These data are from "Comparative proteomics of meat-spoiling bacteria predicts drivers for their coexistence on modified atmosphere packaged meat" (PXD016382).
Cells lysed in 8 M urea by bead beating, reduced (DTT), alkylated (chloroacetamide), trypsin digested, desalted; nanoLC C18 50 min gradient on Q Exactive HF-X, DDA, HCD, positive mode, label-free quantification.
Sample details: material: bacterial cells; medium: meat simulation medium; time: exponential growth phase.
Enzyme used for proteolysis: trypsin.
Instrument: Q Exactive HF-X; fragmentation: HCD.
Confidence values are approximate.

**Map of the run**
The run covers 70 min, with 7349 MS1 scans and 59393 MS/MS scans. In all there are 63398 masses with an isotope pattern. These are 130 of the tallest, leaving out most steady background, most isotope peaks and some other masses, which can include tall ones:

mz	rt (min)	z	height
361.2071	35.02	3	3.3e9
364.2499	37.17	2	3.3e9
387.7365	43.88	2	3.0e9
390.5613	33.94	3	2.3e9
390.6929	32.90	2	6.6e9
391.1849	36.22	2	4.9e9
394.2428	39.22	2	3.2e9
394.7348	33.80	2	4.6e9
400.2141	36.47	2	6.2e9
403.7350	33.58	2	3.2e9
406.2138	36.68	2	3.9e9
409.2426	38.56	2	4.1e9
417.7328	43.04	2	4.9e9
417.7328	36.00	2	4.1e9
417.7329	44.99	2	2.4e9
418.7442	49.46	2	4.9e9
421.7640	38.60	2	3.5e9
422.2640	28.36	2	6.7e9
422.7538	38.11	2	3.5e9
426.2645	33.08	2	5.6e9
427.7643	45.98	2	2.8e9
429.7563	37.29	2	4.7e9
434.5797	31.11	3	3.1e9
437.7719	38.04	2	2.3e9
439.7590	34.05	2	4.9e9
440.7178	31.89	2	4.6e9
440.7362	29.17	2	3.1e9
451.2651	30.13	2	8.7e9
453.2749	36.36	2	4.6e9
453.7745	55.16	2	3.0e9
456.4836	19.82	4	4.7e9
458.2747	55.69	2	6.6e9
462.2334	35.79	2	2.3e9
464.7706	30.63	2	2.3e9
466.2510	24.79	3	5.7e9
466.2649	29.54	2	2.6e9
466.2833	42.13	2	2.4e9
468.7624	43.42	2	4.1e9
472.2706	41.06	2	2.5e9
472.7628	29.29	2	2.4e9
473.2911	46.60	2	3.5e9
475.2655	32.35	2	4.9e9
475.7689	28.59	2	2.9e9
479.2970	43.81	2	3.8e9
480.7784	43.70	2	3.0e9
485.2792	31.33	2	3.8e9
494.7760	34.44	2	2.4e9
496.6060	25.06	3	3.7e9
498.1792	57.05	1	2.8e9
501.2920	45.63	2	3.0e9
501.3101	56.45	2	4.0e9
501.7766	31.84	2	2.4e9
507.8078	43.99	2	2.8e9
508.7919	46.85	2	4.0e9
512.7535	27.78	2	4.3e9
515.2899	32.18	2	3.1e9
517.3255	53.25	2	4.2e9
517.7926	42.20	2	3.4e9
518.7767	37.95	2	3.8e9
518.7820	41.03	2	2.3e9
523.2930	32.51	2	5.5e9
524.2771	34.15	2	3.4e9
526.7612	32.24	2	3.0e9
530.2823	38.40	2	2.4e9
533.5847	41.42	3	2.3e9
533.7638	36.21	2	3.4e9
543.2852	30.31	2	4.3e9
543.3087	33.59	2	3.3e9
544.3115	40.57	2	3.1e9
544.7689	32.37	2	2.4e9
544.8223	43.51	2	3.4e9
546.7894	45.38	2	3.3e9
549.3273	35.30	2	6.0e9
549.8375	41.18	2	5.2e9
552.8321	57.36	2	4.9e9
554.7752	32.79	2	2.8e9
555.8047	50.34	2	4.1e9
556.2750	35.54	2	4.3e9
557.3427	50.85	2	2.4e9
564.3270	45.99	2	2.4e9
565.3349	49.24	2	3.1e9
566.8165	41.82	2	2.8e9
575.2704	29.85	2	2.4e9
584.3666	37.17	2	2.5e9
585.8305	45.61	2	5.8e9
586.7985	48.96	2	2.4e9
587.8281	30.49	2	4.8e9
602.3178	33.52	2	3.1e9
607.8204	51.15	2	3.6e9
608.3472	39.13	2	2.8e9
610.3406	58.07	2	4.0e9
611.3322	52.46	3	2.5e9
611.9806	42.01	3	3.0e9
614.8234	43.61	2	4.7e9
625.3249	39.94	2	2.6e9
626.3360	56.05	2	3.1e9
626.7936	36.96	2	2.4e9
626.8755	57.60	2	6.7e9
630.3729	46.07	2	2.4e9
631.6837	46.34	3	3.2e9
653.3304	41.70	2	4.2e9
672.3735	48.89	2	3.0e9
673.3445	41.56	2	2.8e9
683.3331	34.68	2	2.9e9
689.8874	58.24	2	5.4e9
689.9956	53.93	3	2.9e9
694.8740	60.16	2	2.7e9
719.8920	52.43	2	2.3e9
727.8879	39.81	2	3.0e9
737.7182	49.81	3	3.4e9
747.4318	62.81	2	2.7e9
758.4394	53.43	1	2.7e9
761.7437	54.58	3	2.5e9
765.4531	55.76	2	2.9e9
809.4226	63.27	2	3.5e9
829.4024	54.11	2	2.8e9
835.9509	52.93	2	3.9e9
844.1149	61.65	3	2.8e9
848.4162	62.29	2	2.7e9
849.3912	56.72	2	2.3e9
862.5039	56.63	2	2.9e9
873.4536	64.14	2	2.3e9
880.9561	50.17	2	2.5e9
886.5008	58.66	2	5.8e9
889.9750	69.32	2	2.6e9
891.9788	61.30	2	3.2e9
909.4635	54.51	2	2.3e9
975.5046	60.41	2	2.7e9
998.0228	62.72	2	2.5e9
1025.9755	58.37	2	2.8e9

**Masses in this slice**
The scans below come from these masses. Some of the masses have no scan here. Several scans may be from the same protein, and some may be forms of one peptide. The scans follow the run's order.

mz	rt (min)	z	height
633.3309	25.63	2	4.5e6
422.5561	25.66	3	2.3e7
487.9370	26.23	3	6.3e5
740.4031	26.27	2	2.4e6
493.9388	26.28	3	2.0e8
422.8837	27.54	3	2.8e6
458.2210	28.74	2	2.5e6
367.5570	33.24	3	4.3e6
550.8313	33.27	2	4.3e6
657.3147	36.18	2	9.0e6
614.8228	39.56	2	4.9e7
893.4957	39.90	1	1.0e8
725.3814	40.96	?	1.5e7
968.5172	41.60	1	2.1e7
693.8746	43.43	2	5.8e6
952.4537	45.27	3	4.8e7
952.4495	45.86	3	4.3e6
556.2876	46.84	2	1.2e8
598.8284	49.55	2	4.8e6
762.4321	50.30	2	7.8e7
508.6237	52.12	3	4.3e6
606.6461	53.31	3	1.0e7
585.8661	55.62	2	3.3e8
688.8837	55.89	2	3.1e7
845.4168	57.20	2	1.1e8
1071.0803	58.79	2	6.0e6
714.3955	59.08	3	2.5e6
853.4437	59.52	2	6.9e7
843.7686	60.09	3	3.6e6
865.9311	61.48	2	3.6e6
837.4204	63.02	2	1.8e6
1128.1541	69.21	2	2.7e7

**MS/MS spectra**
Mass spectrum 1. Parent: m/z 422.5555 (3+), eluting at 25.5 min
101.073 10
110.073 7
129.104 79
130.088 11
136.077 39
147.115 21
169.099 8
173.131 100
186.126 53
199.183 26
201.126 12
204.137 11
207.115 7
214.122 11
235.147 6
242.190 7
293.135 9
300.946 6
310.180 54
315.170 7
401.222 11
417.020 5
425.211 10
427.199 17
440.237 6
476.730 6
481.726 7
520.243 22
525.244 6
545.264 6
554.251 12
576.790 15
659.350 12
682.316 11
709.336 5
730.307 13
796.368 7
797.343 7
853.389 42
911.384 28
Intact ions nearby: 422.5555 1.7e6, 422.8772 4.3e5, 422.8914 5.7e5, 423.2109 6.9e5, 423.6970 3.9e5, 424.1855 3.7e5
Annotation: 147.12: y1+, 310.18: y2+, 425.21: y3+, 554.25: y4+, 682.32: y6+, 797.34: y7+, 911.38: y8+, 520.24: y9++, 576.79: y10++, 129.10: y1-H2O+, 130.09: y1-NH3+, 199.18: a2+, 136.08: imm Y
Proposed peptide: IIKNDGAEDYK (99%)
From: Oligopeptidase F (pepF, A0A9Q3XUF3)

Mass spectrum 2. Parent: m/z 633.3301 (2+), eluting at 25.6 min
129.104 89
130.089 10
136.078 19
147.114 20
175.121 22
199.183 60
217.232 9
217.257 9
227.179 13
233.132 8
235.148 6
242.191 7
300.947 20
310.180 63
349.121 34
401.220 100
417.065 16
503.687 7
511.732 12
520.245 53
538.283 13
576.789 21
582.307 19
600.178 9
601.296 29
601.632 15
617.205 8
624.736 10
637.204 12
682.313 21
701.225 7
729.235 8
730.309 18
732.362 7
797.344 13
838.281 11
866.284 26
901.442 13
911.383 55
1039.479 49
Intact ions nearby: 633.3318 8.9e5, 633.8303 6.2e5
Same neutral mass as scan 1, in a different charge state and at about the same time. Shared peaks include scan 1's y1+, y2+, y6+, y7+, y8+, y9++ and y10++.
Annotation: 147.11: y1+, 310.18: y2+, 682.31: y6+, 797.34: y7+, 911.38: y8+, 1039.48: y9+, 520.25: y9++, 576.79: y10++, 227.18: b2+, 129.10: y1-H2O+, 130.09: y1-NH3+, 511.73: y9-NH3++, 199.18: a2+, 242.19: int. IK, 136.08: imm Y
Proposed peptide: IIKNDGAEDYK (99%)
From: Oligopeptidase F (pepF, A0A9Q3XUF3)

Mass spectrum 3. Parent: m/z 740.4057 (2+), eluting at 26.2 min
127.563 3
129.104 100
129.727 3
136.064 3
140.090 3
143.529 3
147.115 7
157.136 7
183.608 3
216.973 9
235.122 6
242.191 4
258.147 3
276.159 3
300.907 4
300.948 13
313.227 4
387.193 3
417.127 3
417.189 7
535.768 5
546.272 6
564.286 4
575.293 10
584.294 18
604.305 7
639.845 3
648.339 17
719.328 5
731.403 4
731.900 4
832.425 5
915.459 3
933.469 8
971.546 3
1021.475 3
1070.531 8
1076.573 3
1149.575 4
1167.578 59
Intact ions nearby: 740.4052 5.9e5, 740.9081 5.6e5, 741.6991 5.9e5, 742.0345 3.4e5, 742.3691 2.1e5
Annotation: 147.12: y1+, 276.16: y2+, 604.31: y5+, 719.33: y6+, 832.43: y7+, 933.47: y8+, 1070.53: y9+, 535.77: y9++, 1167.58: y10+, 584.29: y10++, 648.34: y11++, 313.23: b3+, 1076.57: b10+, 129.10: y1-H2O+, 258.15: y2-H2O+, 387.19: y3-NH3+, 915.46: y8-H2O+, 1149.58: y10-H2O+, 575.29: y10-H2O++, 157.14: a2+, 731.40: precursor-H2O++, 731.90: precursor-NH3++, 235.12: int. PH, 242.19: int. LK, 564.29: int. PHTLD
Proposed peptide: ALKPHTLDAEQEK (99%)
From: Oligopeptidase F (pepF, A0A9Q3XUF3)

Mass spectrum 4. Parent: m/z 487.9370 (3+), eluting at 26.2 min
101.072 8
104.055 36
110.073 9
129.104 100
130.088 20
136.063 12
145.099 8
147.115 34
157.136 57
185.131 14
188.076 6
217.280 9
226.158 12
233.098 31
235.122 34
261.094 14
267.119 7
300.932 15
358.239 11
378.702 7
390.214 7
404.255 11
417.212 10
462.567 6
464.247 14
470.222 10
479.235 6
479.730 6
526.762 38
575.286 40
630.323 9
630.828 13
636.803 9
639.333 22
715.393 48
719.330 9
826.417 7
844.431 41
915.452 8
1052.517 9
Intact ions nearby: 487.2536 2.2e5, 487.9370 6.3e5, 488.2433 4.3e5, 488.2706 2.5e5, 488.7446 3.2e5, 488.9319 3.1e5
Against scan 3, this peptide measures about 18.01 Da lighter. Shared peaks include that scan's y1+ and y6+. Shifted by that mass, divided by the ion's charge: scan 3's y8+ to 915.45, y9+ to 1052.52, y9++ to 526.76, y10++ to 575.29, y11++ to 639.33.
Annotation: 147.12: y1+, 719.33: y6+, 915.45: y8+, 1052.52: y9+, 526.76: y9++, 575.29: y10++, 639.33: y11++, 185.13: b2+, 129.10: y1-H2O+, 130.09: y1-NH3+, 630.32: y11-H2O++, 630.83: y11-NH3++, 157.14: a2+, 101.07: imm Q, 110.07: imm H
Proposed peptide: ALKPHT[Dehydrated]LDAEQEK (80%)
From: Oligopeptidase F (pepF, A0A9Q3XUF3), if the peptide is right

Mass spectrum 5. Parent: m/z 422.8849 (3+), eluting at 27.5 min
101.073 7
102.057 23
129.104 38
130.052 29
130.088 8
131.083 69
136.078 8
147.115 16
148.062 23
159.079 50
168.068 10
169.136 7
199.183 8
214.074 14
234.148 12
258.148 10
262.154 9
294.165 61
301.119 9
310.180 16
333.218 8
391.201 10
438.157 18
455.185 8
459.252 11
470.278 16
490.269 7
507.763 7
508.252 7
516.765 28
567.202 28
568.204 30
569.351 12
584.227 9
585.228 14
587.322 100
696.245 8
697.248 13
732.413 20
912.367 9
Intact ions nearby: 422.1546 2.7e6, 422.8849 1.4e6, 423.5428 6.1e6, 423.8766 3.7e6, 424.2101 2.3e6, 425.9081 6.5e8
Compared with scan 2, the neutral mass is about 0.99 Da heavier. Recurring here: scan 2's y1+ and y2+. Moved by the same mass: scan 2's y8+ to 912.37.
Annotation: 147.12: y1+, 310.18: y2+, 912.37: y8+, 130.09: y1-NH3+, 169.14: b3-H2O++, 199.18: a2+, 136.08: imm Y
Proposed peptide: IIKN[Deamidated]DGAEDYK (60%)
From: Oligopeptidase F (pepF, A0A9Q3XUF3), if the peptide is right

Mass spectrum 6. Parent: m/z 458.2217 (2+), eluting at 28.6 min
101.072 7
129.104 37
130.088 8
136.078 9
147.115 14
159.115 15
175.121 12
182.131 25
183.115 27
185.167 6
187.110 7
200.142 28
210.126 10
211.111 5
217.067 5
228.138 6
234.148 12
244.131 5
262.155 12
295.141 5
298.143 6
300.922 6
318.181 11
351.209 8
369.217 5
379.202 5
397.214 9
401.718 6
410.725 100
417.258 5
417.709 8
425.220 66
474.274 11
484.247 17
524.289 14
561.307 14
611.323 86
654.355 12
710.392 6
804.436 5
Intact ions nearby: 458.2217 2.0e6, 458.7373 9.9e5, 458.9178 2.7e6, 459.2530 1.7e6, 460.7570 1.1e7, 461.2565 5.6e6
Annotation: 147.12: y1+, 234.15: y2+, 397.21: y3+, 484.25: y4+, 654.36: y6+, 129.10: y1-H2O+, 130.09: y1-NH3+, 379.20: y3-H2O+, 136.08: imm Y
Proposed peptide: M[Oxidation]NGLSYSK (90%)
From: Large ribosomal subunit protein bL20 (rplT, A0A9Q3SYG5)

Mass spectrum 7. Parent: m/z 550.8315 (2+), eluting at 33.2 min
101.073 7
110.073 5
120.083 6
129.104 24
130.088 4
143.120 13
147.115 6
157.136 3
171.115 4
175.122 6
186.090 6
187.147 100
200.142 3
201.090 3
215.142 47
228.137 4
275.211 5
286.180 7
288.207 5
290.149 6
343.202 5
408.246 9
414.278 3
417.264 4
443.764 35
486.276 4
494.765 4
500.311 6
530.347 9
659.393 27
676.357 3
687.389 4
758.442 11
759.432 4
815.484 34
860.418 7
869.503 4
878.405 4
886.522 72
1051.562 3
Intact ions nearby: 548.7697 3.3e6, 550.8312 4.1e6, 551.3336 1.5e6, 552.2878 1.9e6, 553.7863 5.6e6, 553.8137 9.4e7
Annotation: 147.12: y1+, 417.26: y3+, 530.35: y4+, 659.39: y5+, 815.48: y7+, 408.25: y7++, 886.52: y8+, 443.76: y8++, 500.31: y9++, 215.14: b2+, 286.18: b3+, 343.20: b4+, 129.10: y1-H2O+, 130.09: y1-NH3+, 869.50: y8-NH3+, 187.15: a2+, 200.14: int. LN-CO, 228.14: int. LN
Proposed peptide: TLAGVELNRK (99%)
From: Large ribosomal subunit protein bL20 (rplT, A0A9Q3SYG5)

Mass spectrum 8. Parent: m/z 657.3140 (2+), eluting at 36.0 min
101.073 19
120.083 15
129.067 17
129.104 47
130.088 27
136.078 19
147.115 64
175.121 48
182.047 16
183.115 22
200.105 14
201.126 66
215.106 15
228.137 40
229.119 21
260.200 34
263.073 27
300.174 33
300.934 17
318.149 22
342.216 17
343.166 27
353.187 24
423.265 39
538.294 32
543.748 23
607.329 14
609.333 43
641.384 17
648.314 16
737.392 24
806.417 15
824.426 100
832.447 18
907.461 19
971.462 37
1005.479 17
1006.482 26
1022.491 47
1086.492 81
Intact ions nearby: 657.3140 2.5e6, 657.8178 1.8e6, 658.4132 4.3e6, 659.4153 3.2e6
Annotation: 147.12: y1+, 260.20: y2+, 423.27: y3+, 538.29: y4+, 609.33: y5+, 737.39: y6+, 824.43: y7+, 971.46: y8+, 1086.49: y9+, 543.75: y9++, 129.07: b2+, 228.14: b3+, 343.17: b4+, 129.10: y1-H2O+, 130.09: y1-NH3+, 806.42: y7-H2O+, 907.46: y8-CH4SO+, 1022.49: y9-CH4SO+, 101.07: a2+, 648.31: precursor-H2O++, 200.11: int. QA, 215.11: int. VD, 263.07: int. DM[Oxidation], 136.08: imm Y
Proposed peptide: AGVDM[Oxidation]SQADYLK (99%)
From: Oligopeptidase F (pepF, A0A9Q3XUF3)

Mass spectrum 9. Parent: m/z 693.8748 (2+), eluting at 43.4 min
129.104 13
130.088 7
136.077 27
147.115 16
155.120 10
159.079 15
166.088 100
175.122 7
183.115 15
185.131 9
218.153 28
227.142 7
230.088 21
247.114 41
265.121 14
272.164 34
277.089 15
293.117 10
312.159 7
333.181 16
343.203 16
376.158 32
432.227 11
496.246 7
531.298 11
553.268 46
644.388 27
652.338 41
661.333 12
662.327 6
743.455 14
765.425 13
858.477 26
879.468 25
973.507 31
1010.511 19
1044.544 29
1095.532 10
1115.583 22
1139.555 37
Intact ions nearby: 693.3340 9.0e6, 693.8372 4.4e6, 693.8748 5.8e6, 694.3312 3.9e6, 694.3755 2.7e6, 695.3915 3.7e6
Annotation: 175.12: y1+, 432.23: y3+, 531.30: y4+, 644.39: y5+, 743.46: y6+, 858.48: y7+, 973.51: y8+, 1044.54: y9+, 1115.58: y10+, 159.08: b2+, 272.16: b3+, 343.20: b4+
Proposed peptide: SALAADN[Deamidated]VLVQER (99%)
From: Large ribosomal subunit protein bL20 (rplT, A0A9Q3SYG5)

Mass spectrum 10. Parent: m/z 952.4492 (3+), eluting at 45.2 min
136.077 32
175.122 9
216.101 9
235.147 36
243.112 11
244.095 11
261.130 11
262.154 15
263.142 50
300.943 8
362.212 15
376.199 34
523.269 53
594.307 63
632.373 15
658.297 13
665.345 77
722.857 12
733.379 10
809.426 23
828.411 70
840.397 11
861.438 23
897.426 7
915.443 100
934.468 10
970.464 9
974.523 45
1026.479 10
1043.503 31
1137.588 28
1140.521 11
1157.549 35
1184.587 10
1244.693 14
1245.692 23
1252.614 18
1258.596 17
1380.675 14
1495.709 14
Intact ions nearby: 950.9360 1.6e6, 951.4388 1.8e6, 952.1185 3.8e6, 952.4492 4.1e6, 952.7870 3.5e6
Annotation: 175.12: y1+, 262.15: y2+, 376.20: y3+, 523.27: y4+, 594.31: y5+, 665.35: y6+, 828.41: y7+, 915.44: y8+, 1043.50: y9+, 1157.55: y10+, 1258.60: y11+, 263.14: b2+, 362.21: b3+, 733.38: b6+, 861.44: b7+, 974.52: b8+, 1137.59: b9+, 1252.61: b10+, 1380.68: b11+, 1495.71: b12+, 970.46: b16++, 897.43: y8-H2O+, 1026.48: y9-NH3+, 1140.52: y10-NH3+, 840.40: b14-H2O++, 235.15: a2+, 216.10: int. TN, 243.11: int. NQ, 244.10: int. DQ, 136.08: imm Y
Proposed peptide: VYVYAHQIYDQDTTNQSYAAFNSR picked at isotope +1 (99%)
From: Oligopeptidase F (pepF, A0A9Q3XUF3)

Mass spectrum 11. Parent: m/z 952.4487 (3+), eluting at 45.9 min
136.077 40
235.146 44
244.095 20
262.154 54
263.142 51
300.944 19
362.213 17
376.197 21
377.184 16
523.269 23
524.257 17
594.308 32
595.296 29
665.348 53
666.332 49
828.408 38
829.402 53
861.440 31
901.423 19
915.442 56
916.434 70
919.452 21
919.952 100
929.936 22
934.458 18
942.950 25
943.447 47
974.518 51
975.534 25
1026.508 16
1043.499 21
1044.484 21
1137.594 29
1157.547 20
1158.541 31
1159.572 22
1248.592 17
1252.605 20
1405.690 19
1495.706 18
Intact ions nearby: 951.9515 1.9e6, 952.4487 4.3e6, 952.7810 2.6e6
Annotation: 262.15: y2+, 376.20: y3+, 523.27: y4+, 594.31: y5+, 665.35: y6+, 828.41: y7+, 915.44: y8+, 1043.50: y9+, 1158.54: y10+, 263.14: b2+, 362.21: b3+, 861.44: b7+, 974.52: b8+, 1137.59: b9+, 1252.61: b10+, 1495.71: b12+, 235.15: a2+, 244.10: int. DQ, 136.08: imm Y
Proposed peptide: VYVYAHQIYDQDTTN[Deamidated]QSYAAFNSR (45%); alternatively VYVYAHQIYDQDTTNQSYAAFNSR picked at isotope +1 (35%); alternatively VYVYAHQIYDQDTTNQ[Deamidated]SYAAFNSR (10%); alternatively VYVYAHQIYDQDTTNQSYAAFN[Deamidated]SR (5%)
From: Oligopeptidase F (pepF, A0A9Q3XUF3)

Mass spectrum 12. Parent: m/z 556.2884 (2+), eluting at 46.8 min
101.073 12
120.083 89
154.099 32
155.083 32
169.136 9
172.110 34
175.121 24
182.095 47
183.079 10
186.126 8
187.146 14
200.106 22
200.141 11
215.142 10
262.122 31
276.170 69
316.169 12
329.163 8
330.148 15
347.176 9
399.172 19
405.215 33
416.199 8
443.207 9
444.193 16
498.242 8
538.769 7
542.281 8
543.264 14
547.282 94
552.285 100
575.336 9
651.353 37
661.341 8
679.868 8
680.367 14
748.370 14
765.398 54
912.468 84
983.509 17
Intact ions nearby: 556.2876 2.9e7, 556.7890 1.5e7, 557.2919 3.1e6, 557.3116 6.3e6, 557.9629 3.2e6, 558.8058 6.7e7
Annotation: 175.12: y1+, 276.17: y2+, 405.22: y3+, 552.29: y4+, 651.35: y5+, 765.40: y6+, 912.47: y7+, 983.51: y8+, 200.11: b2+, 347.18: b3+, 748.37: y6-NH3+, 182.10: b2-H2O+, 183.08: b2-NH3+, 329.16: b3-H2O+, 330.15: b3-NH3+, 443.21: b4-H2O+, 444.19: b4-NH3+, 542.28: b5-H2O+, 543.26: b5-NH3+, 101.07: a1+, 172.11: a2+, 547.28: precursor-H2O++, 262.12: int. FN, 120.08: imm F
Proposed peptide: QAFNVFETR (99%)
From: a variant or close relative of Oligopeptidase F (pepF, A0A9Q3XUF3)

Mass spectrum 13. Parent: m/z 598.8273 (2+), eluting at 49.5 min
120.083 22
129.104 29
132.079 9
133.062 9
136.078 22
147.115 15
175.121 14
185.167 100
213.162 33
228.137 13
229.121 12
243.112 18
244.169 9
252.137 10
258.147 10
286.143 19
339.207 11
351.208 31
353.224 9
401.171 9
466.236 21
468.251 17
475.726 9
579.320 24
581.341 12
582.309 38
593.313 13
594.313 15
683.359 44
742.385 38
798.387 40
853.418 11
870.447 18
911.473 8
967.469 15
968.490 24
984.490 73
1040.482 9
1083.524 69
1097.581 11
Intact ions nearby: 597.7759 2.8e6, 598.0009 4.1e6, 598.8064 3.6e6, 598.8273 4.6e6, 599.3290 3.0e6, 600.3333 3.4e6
Annotation: 147.12: y1+, 351.21: y3+, 466.24: y4+, 579.32: y5+, 742.39: y6+, 870.45: y7+, 984.49: y8+, 1097.58: y9+, 213.16: b2+, 129.10: y1-H2O+, 853.42: y7-NH3+, 967.47: y8-NH3+, 185.17: a2+, 228.14: int. LN, 229.12: int. LD, 243.11: int. NQ, 286.14: int. LDG, 120.08: imm F, 136.08: imm Y
Proposed peptide: VLNQYLDGFK (99%)
From: Oligopeptidase F (pepF, A0A9Q3XUF3)

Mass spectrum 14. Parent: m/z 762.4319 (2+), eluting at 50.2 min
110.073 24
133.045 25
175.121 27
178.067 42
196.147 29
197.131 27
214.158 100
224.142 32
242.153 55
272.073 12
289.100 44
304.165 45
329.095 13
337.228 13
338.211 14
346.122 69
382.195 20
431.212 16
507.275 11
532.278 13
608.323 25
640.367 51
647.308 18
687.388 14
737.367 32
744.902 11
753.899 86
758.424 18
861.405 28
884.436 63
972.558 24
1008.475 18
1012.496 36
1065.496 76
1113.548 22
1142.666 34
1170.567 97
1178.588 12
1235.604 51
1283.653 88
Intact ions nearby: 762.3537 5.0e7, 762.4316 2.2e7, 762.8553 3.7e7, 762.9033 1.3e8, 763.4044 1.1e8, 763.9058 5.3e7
Annotation: 175.12: y1+, 687.39: y6+, 758.42: y7+, 972.56: y9+, 1142.67: y11+, 640.37: y12++, 382.20: b3+, 110.07: imm H
Proposed peptide: LMHGLTLAGVELNR (90%)
From: Large ribosomal subunit protein bL20 (rplT, A0A9Q3SYG5)
Further peaks fit a co-eluting peptide: QIIGTQFETNFAR/2 at m/z 762.90, with 242.15: b2+, 507.28: y4+, 608.32: y5+, 737.37: y6+, 884.44: y7+, 1012.50: y8+, 1113.55: y9+, 1170.57: y10+, 1283.65: y11+

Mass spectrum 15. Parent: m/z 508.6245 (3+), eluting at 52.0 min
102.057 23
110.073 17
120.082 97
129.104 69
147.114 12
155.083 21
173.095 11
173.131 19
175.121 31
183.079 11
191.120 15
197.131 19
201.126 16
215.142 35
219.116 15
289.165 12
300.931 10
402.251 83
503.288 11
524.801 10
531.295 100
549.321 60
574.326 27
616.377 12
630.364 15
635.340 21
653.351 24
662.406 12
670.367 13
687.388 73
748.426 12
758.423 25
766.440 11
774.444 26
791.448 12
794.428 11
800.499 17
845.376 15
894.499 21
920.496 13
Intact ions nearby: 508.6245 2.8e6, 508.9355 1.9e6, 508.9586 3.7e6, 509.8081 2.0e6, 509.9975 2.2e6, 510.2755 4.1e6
The same neutral mass as scan 14, in a different charge state, but 2 min later. Shared peaks include that scan's y1+, y6+ and y7+.
Annotation: 175.12: y1+, 289.17: y2+, 402.25: y3+, 531.30: y4+, 630.36: y5+, 687.39: y6+, 758.42: y7+, 653.35: b6+, 766.44: b7+, 894.50: b9+, 670.37: y6-NH3+, 635.34: b6-H2O+, 748.43: b7-H2O+, 197.13: int. LT-H2O, 215.14: int. LT, 102.06: imm E, 110.07: imm H
Proposed peptide: LMHGLTLAGVELNR (99%)
From: Large ribosomal subunit protein bL20 (rplT, A0A9Q3SYG5)

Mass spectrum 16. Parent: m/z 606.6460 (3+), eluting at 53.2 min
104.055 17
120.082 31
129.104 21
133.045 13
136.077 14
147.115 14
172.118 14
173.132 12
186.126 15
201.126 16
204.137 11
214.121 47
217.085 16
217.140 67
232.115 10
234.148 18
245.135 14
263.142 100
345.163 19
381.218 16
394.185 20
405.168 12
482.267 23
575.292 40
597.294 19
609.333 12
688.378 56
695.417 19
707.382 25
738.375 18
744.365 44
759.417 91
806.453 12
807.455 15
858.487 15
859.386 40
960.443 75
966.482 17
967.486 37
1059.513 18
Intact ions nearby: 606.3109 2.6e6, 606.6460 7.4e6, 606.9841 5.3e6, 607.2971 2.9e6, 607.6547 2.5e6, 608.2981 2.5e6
Annotation: 147.12: y1+, 234.15: y2+, 381.22: y3+, 482.27: y4+, 597.29: y5+, 744.37: y6+, 859.39: y7+, 960.44: y8+, 1059.51: y9+, 575.29: b5+, 688.38: b6+, 759.42: b7+, 858.49: b8+, 129.10: y1-H2O+, 695.42: b7-CH4SO+, 173.13: int. VT-CO, 201.13: int. VT, 217.09: int. TD, 104.06: imm M, 120.08: imm F
Proposed peptide: KM[Oxidation]LADIAVTDFDTFSK (99%)
From: Large ribosomal subunit protein bL20 (rplT, A0A9Q3SYG5)

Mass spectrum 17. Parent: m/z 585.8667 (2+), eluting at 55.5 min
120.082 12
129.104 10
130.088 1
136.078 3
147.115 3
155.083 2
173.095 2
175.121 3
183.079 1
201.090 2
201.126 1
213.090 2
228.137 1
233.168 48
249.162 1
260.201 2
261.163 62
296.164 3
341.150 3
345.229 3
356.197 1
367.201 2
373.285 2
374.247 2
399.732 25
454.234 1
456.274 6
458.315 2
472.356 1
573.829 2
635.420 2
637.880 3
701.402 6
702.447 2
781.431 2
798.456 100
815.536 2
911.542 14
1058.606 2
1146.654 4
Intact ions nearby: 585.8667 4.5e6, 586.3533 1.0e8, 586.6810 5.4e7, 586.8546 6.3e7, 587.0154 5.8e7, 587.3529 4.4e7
Annotation: 147.12: y1+, 260.20: y2+, 373.29: y3+, 702.45: y6+, 815.54: y7+, 228.14: b2+, 356.20: b3+, 129.10: y1-H2O+, 130.09: y1-NH3+
Proposed peptide: LNQLESLLIK (90%)
From: Oligopeptidase F (pepF, A0A9Q3XUF3)

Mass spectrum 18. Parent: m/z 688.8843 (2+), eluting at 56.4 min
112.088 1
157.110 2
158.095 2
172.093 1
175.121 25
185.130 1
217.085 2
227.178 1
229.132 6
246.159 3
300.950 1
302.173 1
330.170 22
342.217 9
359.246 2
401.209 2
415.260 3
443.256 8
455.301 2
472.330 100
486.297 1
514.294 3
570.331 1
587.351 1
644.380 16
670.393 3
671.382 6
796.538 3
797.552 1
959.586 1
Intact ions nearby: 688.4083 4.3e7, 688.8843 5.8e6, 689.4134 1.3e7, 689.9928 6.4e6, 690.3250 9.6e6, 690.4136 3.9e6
Annotation: 796.54: y7+, 959.59: y8+
Proposed peptide: AGSSDYPLNVILK (60%)
From: Oligopeptidase F (pepF, A0A9Q3XUF3), if the peptide is right

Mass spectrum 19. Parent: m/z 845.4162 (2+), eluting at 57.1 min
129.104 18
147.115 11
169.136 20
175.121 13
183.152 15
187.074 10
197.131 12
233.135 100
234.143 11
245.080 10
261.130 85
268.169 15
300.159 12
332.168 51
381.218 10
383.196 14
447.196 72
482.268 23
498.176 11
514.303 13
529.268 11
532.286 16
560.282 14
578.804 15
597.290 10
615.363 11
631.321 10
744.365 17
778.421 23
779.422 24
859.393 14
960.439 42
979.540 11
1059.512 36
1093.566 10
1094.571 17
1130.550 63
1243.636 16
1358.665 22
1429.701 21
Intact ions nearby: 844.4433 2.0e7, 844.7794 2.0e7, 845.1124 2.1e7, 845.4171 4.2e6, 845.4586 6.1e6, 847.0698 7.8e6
Compared with scan 16, this peptide measures about 128.10 Da lighter. The peaks in common include that scan's y1+, y3+, y4+, y5+, y6+, y7+, y8+ and y9+. Shifted by that mass: scan 16's b5+ to 447.20 (b4+ here), b6+ to 560.28 (b5+ here), b7+ to 631.32 (b6+ here).
Annotation: 147.12: y1+, 381.22: y3+, 482.27: y4+, 597.29: y5+, 744.37: y6+, 859.39: y7+, 960.44: y8+, 1059.51: y9+, 1130.55: y10+, 1243.64: y11+, 1358.67: y12+, 1429.70: y13+, 261.13: b2+, 332.17: b3+, 447.20: b4+, 560.28: b5+, 631.32: b6+, 129.10: y1-H2O+, 197.13: b2-CH4SO+, 268.17: b3-CH4SO+, 383.20: b4-CH4SO+, 233.14: a2+, 532.29: a5+, 187.07: int. AD, 300.16: int. LAD
Proposed peptide: M[Oxidation]LADIAVTDFDTFSK (99%)
From: Large ribosomal subunit protein bL20 (rplT, A0A9Q3SYG5)

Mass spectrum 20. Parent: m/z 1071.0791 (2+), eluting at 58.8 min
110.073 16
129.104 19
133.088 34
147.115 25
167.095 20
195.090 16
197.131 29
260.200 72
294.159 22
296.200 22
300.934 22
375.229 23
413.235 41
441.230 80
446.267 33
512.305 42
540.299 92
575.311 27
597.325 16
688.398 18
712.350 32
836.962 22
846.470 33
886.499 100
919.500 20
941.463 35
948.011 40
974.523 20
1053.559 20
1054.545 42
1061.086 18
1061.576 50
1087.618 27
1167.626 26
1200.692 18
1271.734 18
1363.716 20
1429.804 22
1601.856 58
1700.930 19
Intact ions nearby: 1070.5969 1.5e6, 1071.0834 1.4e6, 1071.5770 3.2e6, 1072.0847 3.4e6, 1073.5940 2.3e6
Annotation: 147.12: y1+, 260.20: y2+, 375.23: y3+, 446.27: y4+, 575.31: y5+, 688.40: y6+, 846.47: y8+, 974.52: y9+, 1087.62: y10+, 1200.69: y11+, 1271.73: y12+, 1429.80: y14+, 1601.86: y16+, 1700.93: y17+, 919.50: y18++, 948.01: y19++, 441.23: b4+, 540.30: b5+, 597.33: b6+, 712.35: b7+, 941.46: b10+, 1054.55: b11+, 1167.63: b12+, 129.10: y1-H2O+, 413.24: a4+, 512.31: a5+, 167.10: int. GH-CO, 195.09: int. GH, 294.16: int. VGH, 110.07: imm H
Proposed peptide: FVGHVGDSAALLQSALEADLK (99%)
From: Oligopeptidase F (pepF, A0A9Q3XUF3)

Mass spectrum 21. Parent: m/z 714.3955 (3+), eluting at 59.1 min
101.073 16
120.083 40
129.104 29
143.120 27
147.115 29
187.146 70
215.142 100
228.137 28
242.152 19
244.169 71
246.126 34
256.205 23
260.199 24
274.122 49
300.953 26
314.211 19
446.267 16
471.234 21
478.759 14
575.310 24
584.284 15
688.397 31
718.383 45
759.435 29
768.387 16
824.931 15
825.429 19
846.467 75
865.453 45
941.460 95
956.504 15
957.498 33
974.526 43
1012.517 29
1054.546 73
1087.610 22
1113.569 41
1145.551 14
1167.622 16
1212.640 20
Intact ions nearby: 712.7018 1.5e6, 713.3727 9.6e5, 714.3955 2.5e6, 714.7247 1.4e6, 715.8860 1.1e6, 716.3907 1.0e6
Same neutral mass as scan 20, in a different charge state and at about the same time. Recurring here: that scan's y1+, y2+, y4+, y5+, y6+, y8+, y9+ and y10+.
Annotation: 147.12: y1+, 260.20: y2+, 446.27: y4+, 575.31: y5+, 688.40: y6+, 759.44: y7+, 846.47: y8+, 974.53: y9+, 1087.61: y10+, 941.46: b10+, 471.23: b10++, 1054.55: b11+, 1167.62: b12+, 129.10: y1-H2O+, 957.50: y9-NH3+, 478.76: y9-H2O++, 718.38: b15-H2O++, 242.15: int. LQ, 101.07: imm Q, 120.08: imm F
Proposed peptide: FVGHVGDSAALLQSALEADLK (90%)
From: Oligopeptidase F (pepF, A0A9Q3XUF3)

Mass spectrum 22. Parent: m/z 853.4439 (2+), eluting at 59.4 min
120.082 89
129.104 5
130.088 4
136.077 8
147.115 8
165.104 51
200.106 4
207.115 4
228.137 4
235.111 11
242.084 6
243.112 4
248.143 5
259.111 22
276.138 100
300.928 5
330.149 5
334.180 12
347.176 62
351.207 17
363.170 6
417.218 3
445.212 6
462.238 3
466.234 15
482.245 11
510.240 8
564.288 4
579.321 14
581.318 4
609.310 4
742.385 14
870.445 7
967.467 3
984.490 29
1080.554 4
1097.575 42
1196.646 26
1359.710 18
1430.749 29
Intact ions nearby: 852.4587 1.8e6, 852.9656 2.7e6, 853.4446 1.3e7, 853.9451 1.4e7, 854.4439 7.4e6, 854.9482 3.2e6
Relative to scan 13, the neutral mass is about 509.23 Da heavier. Recurring here: scan 13's y1+, y3+, y4+, y5+, y6+, y7+, y8+ and y9+.
Annotation: 147.12: y1+, 351.21: y3+, 466.23: y4+, 579.32: y5+, 742.39: y6+, 870.45: y7+, 984.49: y8+, 1097.58: y9+, 1196.65: y10+, 1359.71: y11+, 1430.75: y12+, 276.14: b2+, 347.18: b3+, 510.24: b4+, 609.31: b5+, 129.10: y1-H2O+, 130.09: y1-NH3+, 334.18: y3-NH3+, 967.47: y8-NH3+, 1080.55: y9-NH3+, 259.11: b2-NH3+, 330.15: b3-NH3+, 248.14: a2+, 482.25: a4+, 581.32: a5+, 200.11: int. QA, 207.12: int. AY-CO, 228.14: int. LN, 235.11: int. AY, 243.11: int. NQ, 363.17: int. QAY, 462.24: int. QAYV, 120.08: imm F, 136.08: imm Y
Proposed peptide: FQAYVLNQYLDGFK (99%)
From: Oligopeptidase F (pepF, A0A9Q3XUF3)

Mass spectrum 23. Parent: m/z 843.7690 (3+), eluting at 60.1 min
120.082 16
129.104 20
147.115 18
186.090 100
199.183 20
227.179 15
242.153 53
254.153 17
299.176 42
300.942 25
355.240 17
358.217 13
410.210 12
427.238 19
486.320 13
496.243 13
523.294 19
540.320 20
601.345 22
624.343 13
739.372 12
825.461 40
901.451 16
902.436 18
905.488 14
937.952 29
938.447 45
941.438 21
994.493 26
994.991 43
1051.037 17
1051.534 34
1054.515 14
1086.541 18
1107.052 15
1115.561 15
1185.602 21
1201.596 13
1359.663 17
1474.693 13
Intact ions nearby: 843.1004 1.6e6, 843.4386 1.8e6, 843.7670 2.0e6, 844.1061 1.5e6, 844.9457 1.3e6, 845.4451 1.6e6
Annotation: nothing assigned
Proposed peptide: no reliable match

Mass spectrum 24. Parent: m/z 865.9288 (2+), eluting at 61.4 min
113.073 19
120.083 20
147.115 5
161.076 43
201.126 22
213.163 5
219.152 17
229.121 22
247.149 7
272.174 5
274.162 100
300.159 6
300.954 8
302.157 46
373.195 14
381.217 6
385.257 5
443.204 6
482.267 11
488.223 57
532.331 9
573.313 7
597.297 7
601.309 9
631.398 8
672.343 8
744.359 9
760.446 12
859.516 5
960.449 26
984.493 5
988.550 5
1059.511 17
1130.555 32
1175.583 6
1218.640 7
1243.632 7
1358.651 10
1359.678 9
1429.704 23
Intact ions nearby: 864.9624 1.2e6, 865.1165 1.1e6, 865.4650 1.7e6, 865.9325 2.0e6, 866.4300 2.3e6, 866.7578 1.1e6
Against scan 19, the neutral mass is about 41.03 Da heavier. Shared peaks include scan 19's y5+, y6+, y8+, y9+, y10+, y11+, y12+ and y13+. Moved by the same mass: scan 19's b2+ to 302.16, b3+ to 373.20, b4+ to 488.22, b5+ to 601.31, b6+ to 672.34.
Annotation: 147.12: y1+, 381.22: y3+, 482.27: y4+, 597.30: y5+, 744.36: y6+, 960.45: y8+, 1059.51: y9+, 1130.56: y10+, 1243.63: y11+, 1358.65: y12+, 1429.70: y13+, 302.16: b2+, 373.20: b3+, 488.22: b4+, 601.31: b5+, 672.34: b6+, 161.08: a1+, 274.16: a2+, 573.31: a5+, 201.13: int. VT, 229.12: int. DI, 300.16: int. LAD, 120.08: imm F
Proposed peptide: [Carbamidomethyl]-MLADIAVTDFDTFSK (65%); alternatively M[Carbamidomethyl]LADIAVTDFDTFSK (5%)
Too few site-determining ions to place the modification firmly.
From: Large ribosomal subunit protein bL20 (rplT, A0A9Q3SYG5), if the peptide is right

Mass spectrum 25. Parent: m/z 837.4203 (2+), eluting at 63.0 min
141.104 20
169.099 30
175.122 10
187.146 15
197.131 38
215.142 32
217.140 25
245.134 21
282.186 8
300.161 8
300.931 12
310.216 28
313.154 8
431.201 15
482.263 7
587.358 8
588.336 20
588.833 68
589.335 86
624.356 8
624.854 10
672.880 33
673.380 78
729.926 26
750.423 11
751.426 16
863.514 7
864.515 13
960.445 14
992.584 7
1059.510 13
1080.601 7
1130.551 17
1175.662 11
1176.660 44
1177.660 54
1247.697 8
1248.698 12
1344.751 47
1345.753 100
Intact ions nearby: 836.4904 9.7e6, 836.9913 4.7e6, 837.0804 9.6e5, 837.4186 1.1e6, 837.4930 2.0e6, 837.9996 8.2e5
Relative to scan 19, this peptide measures about 15.99 Da lighter. Recurring here: that scan's y4+, y8+, y9+ and y10+. Moved by the same mass: scan 19's b2+ to 245.13, b4+ to 431.20.
Annotation: 482.26: y4+, 960.45: y8+, 1059.51: y9+, 1130.55: y10+, 245.13: b2+, 431.20: b4+, 217.14: a2+
Proposed peptide: MLADIAVTDFDTFSK (90%)
From: Large ribosomal subunit protein bL20 (rplT, A0A9Q3SYG5)

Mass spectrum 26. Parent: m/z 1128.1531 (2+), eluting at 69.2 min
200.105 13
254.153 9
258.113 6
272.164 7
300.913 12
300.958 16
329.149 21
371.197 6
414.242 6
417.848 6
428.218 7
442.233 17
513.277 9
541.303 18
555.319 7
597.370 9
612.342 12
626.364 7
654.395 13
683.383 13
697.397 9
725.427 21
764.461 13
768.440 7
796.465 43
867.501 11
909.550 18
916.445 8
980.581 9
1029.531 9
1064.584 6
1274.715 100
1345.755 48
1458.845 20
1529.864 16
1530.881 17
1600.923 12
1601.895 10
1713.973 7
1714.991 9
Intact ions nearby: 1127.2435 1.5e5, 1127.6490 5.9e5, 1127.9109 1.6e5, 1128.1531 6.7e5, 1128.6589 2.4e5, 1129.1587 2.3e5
Annotation: 764.46: y6+, 1064.58: y9+, 1274.72: y11+, 1345.76: y12+, 1458.85: y13+, 1529.86: y14+, 1600.92: y15+, 1713.97: y16+, 200.11: b2+, 329.15: b3+, 442.23: b4+, 541.30: b5+, 654.40: b6+, 725.43: b7+, 796.47: b8+, 909.55: b9+, 980.58: b10+, 414.24: a4+, 258.11: int. QE, 371.20: int. QEI, 1714.99: y16+ 13C
Proposed peptide: AQEIVLAALAPLGQDYLEIVK picked at isotope +1 (99%)
From: Oligopeptidase F (pepF, A0A9Q3XUF3)

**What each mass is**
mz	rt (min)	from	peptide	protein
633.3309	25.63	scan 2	IIKNDGAEDYK	pepF
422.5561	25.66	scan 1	IIKNDGAEDYK	pepF
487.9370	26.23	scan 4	ALKPHT[Dehydrated]LDAEQEK (uncertain)	pepF, if the peptide is right
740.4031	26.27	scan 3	ALKPHTLDAEQEK	pepF
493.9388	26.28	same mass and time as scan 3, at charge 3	ALKPHTLDAEQEK	pepF
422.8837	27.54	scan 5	IIKN[Deamidated]DGAEDYK (uncertain)	pepF, if the peptide is right
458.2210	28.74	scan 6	M[Oxidation]NGLSYSK	rplT
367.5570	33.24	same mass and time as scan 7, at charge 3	TLAGVELNRK	rplT
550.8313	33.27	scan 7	TLAGVELNRK	rplT
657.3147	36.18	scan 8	AGVDM[Oxidation]SQADYLK	pepF
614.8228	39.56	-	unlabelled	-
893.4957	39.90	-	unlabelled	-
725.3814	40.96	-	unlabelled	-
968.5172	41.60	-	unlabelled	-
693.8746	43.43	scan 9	SALAADN[Deamidated]VLVQER	rplT
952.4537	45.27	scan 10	VYVYAHQIYDQDTTNQSYAAFNSR picked at isotope +1	pepF
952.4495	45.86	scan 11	VYVYAHQIYDQDTTN[Deamidated]QSYAAFNSR (modification uncertain)	pepF
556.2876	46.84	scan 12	QAFNVFETR	a variant or close relative of pepF
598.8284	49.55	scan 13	VLNQYLDGFK	pepF
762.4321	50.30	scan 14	LMHGLTLAGVELNR	rplT
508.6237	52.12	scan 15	LMHGLTLAGVELNR	rplT
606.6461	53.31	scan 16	KM[Oxidation]LADIAVTDFDTFSK	rplT
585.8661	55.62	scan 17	LNQLESLLIK	pepF
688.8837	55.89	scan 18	AGSSDYPLNVILK (uncertain)	pepF, if the peptide is right
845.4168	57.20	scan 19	M[Oxidation]LADIAVTDFDTFSK	rplT
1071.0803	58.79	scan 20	FVGHVGDSAALLQSALEADLK	pepF
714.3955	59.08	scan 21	FVGHVGDSAALLQSALEADLK	pepF
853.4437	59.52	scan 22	FQAYVLNQYLDGFK	pepF
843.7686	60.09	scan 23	unlabelled	-
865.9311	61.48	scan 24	[Carbamidomethyl]-MLADIAVTDFDTFSK (uncertain)	rplT, if the peptide is right
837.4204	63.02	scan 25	MLADIAVTDFDTFSK	rplT
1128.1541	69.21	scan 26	AQEIVLAALAPLGQDYLEIVK picked at isotope +1	pepF

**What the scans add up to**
- Scans 1, 2, 3, 8, 10, 11, 12, 13, 17, 20, 21, 22 and 26: 10 peptides of Oligopeptidase F (pepF, A0A9Q3XUF3) or of its close relatives. Scans 4, 5 and 18 may belong here too.
- Scans 6, 7, 9, 14, 15, 16, 19 and 25: 6 peptides of Large ribosomal subunit protein bL20 (rplT, A0A9Q3SYG5). These scans cover residues 70-107 and 114-126 of its 139 residues. Scan 24 may belong here too.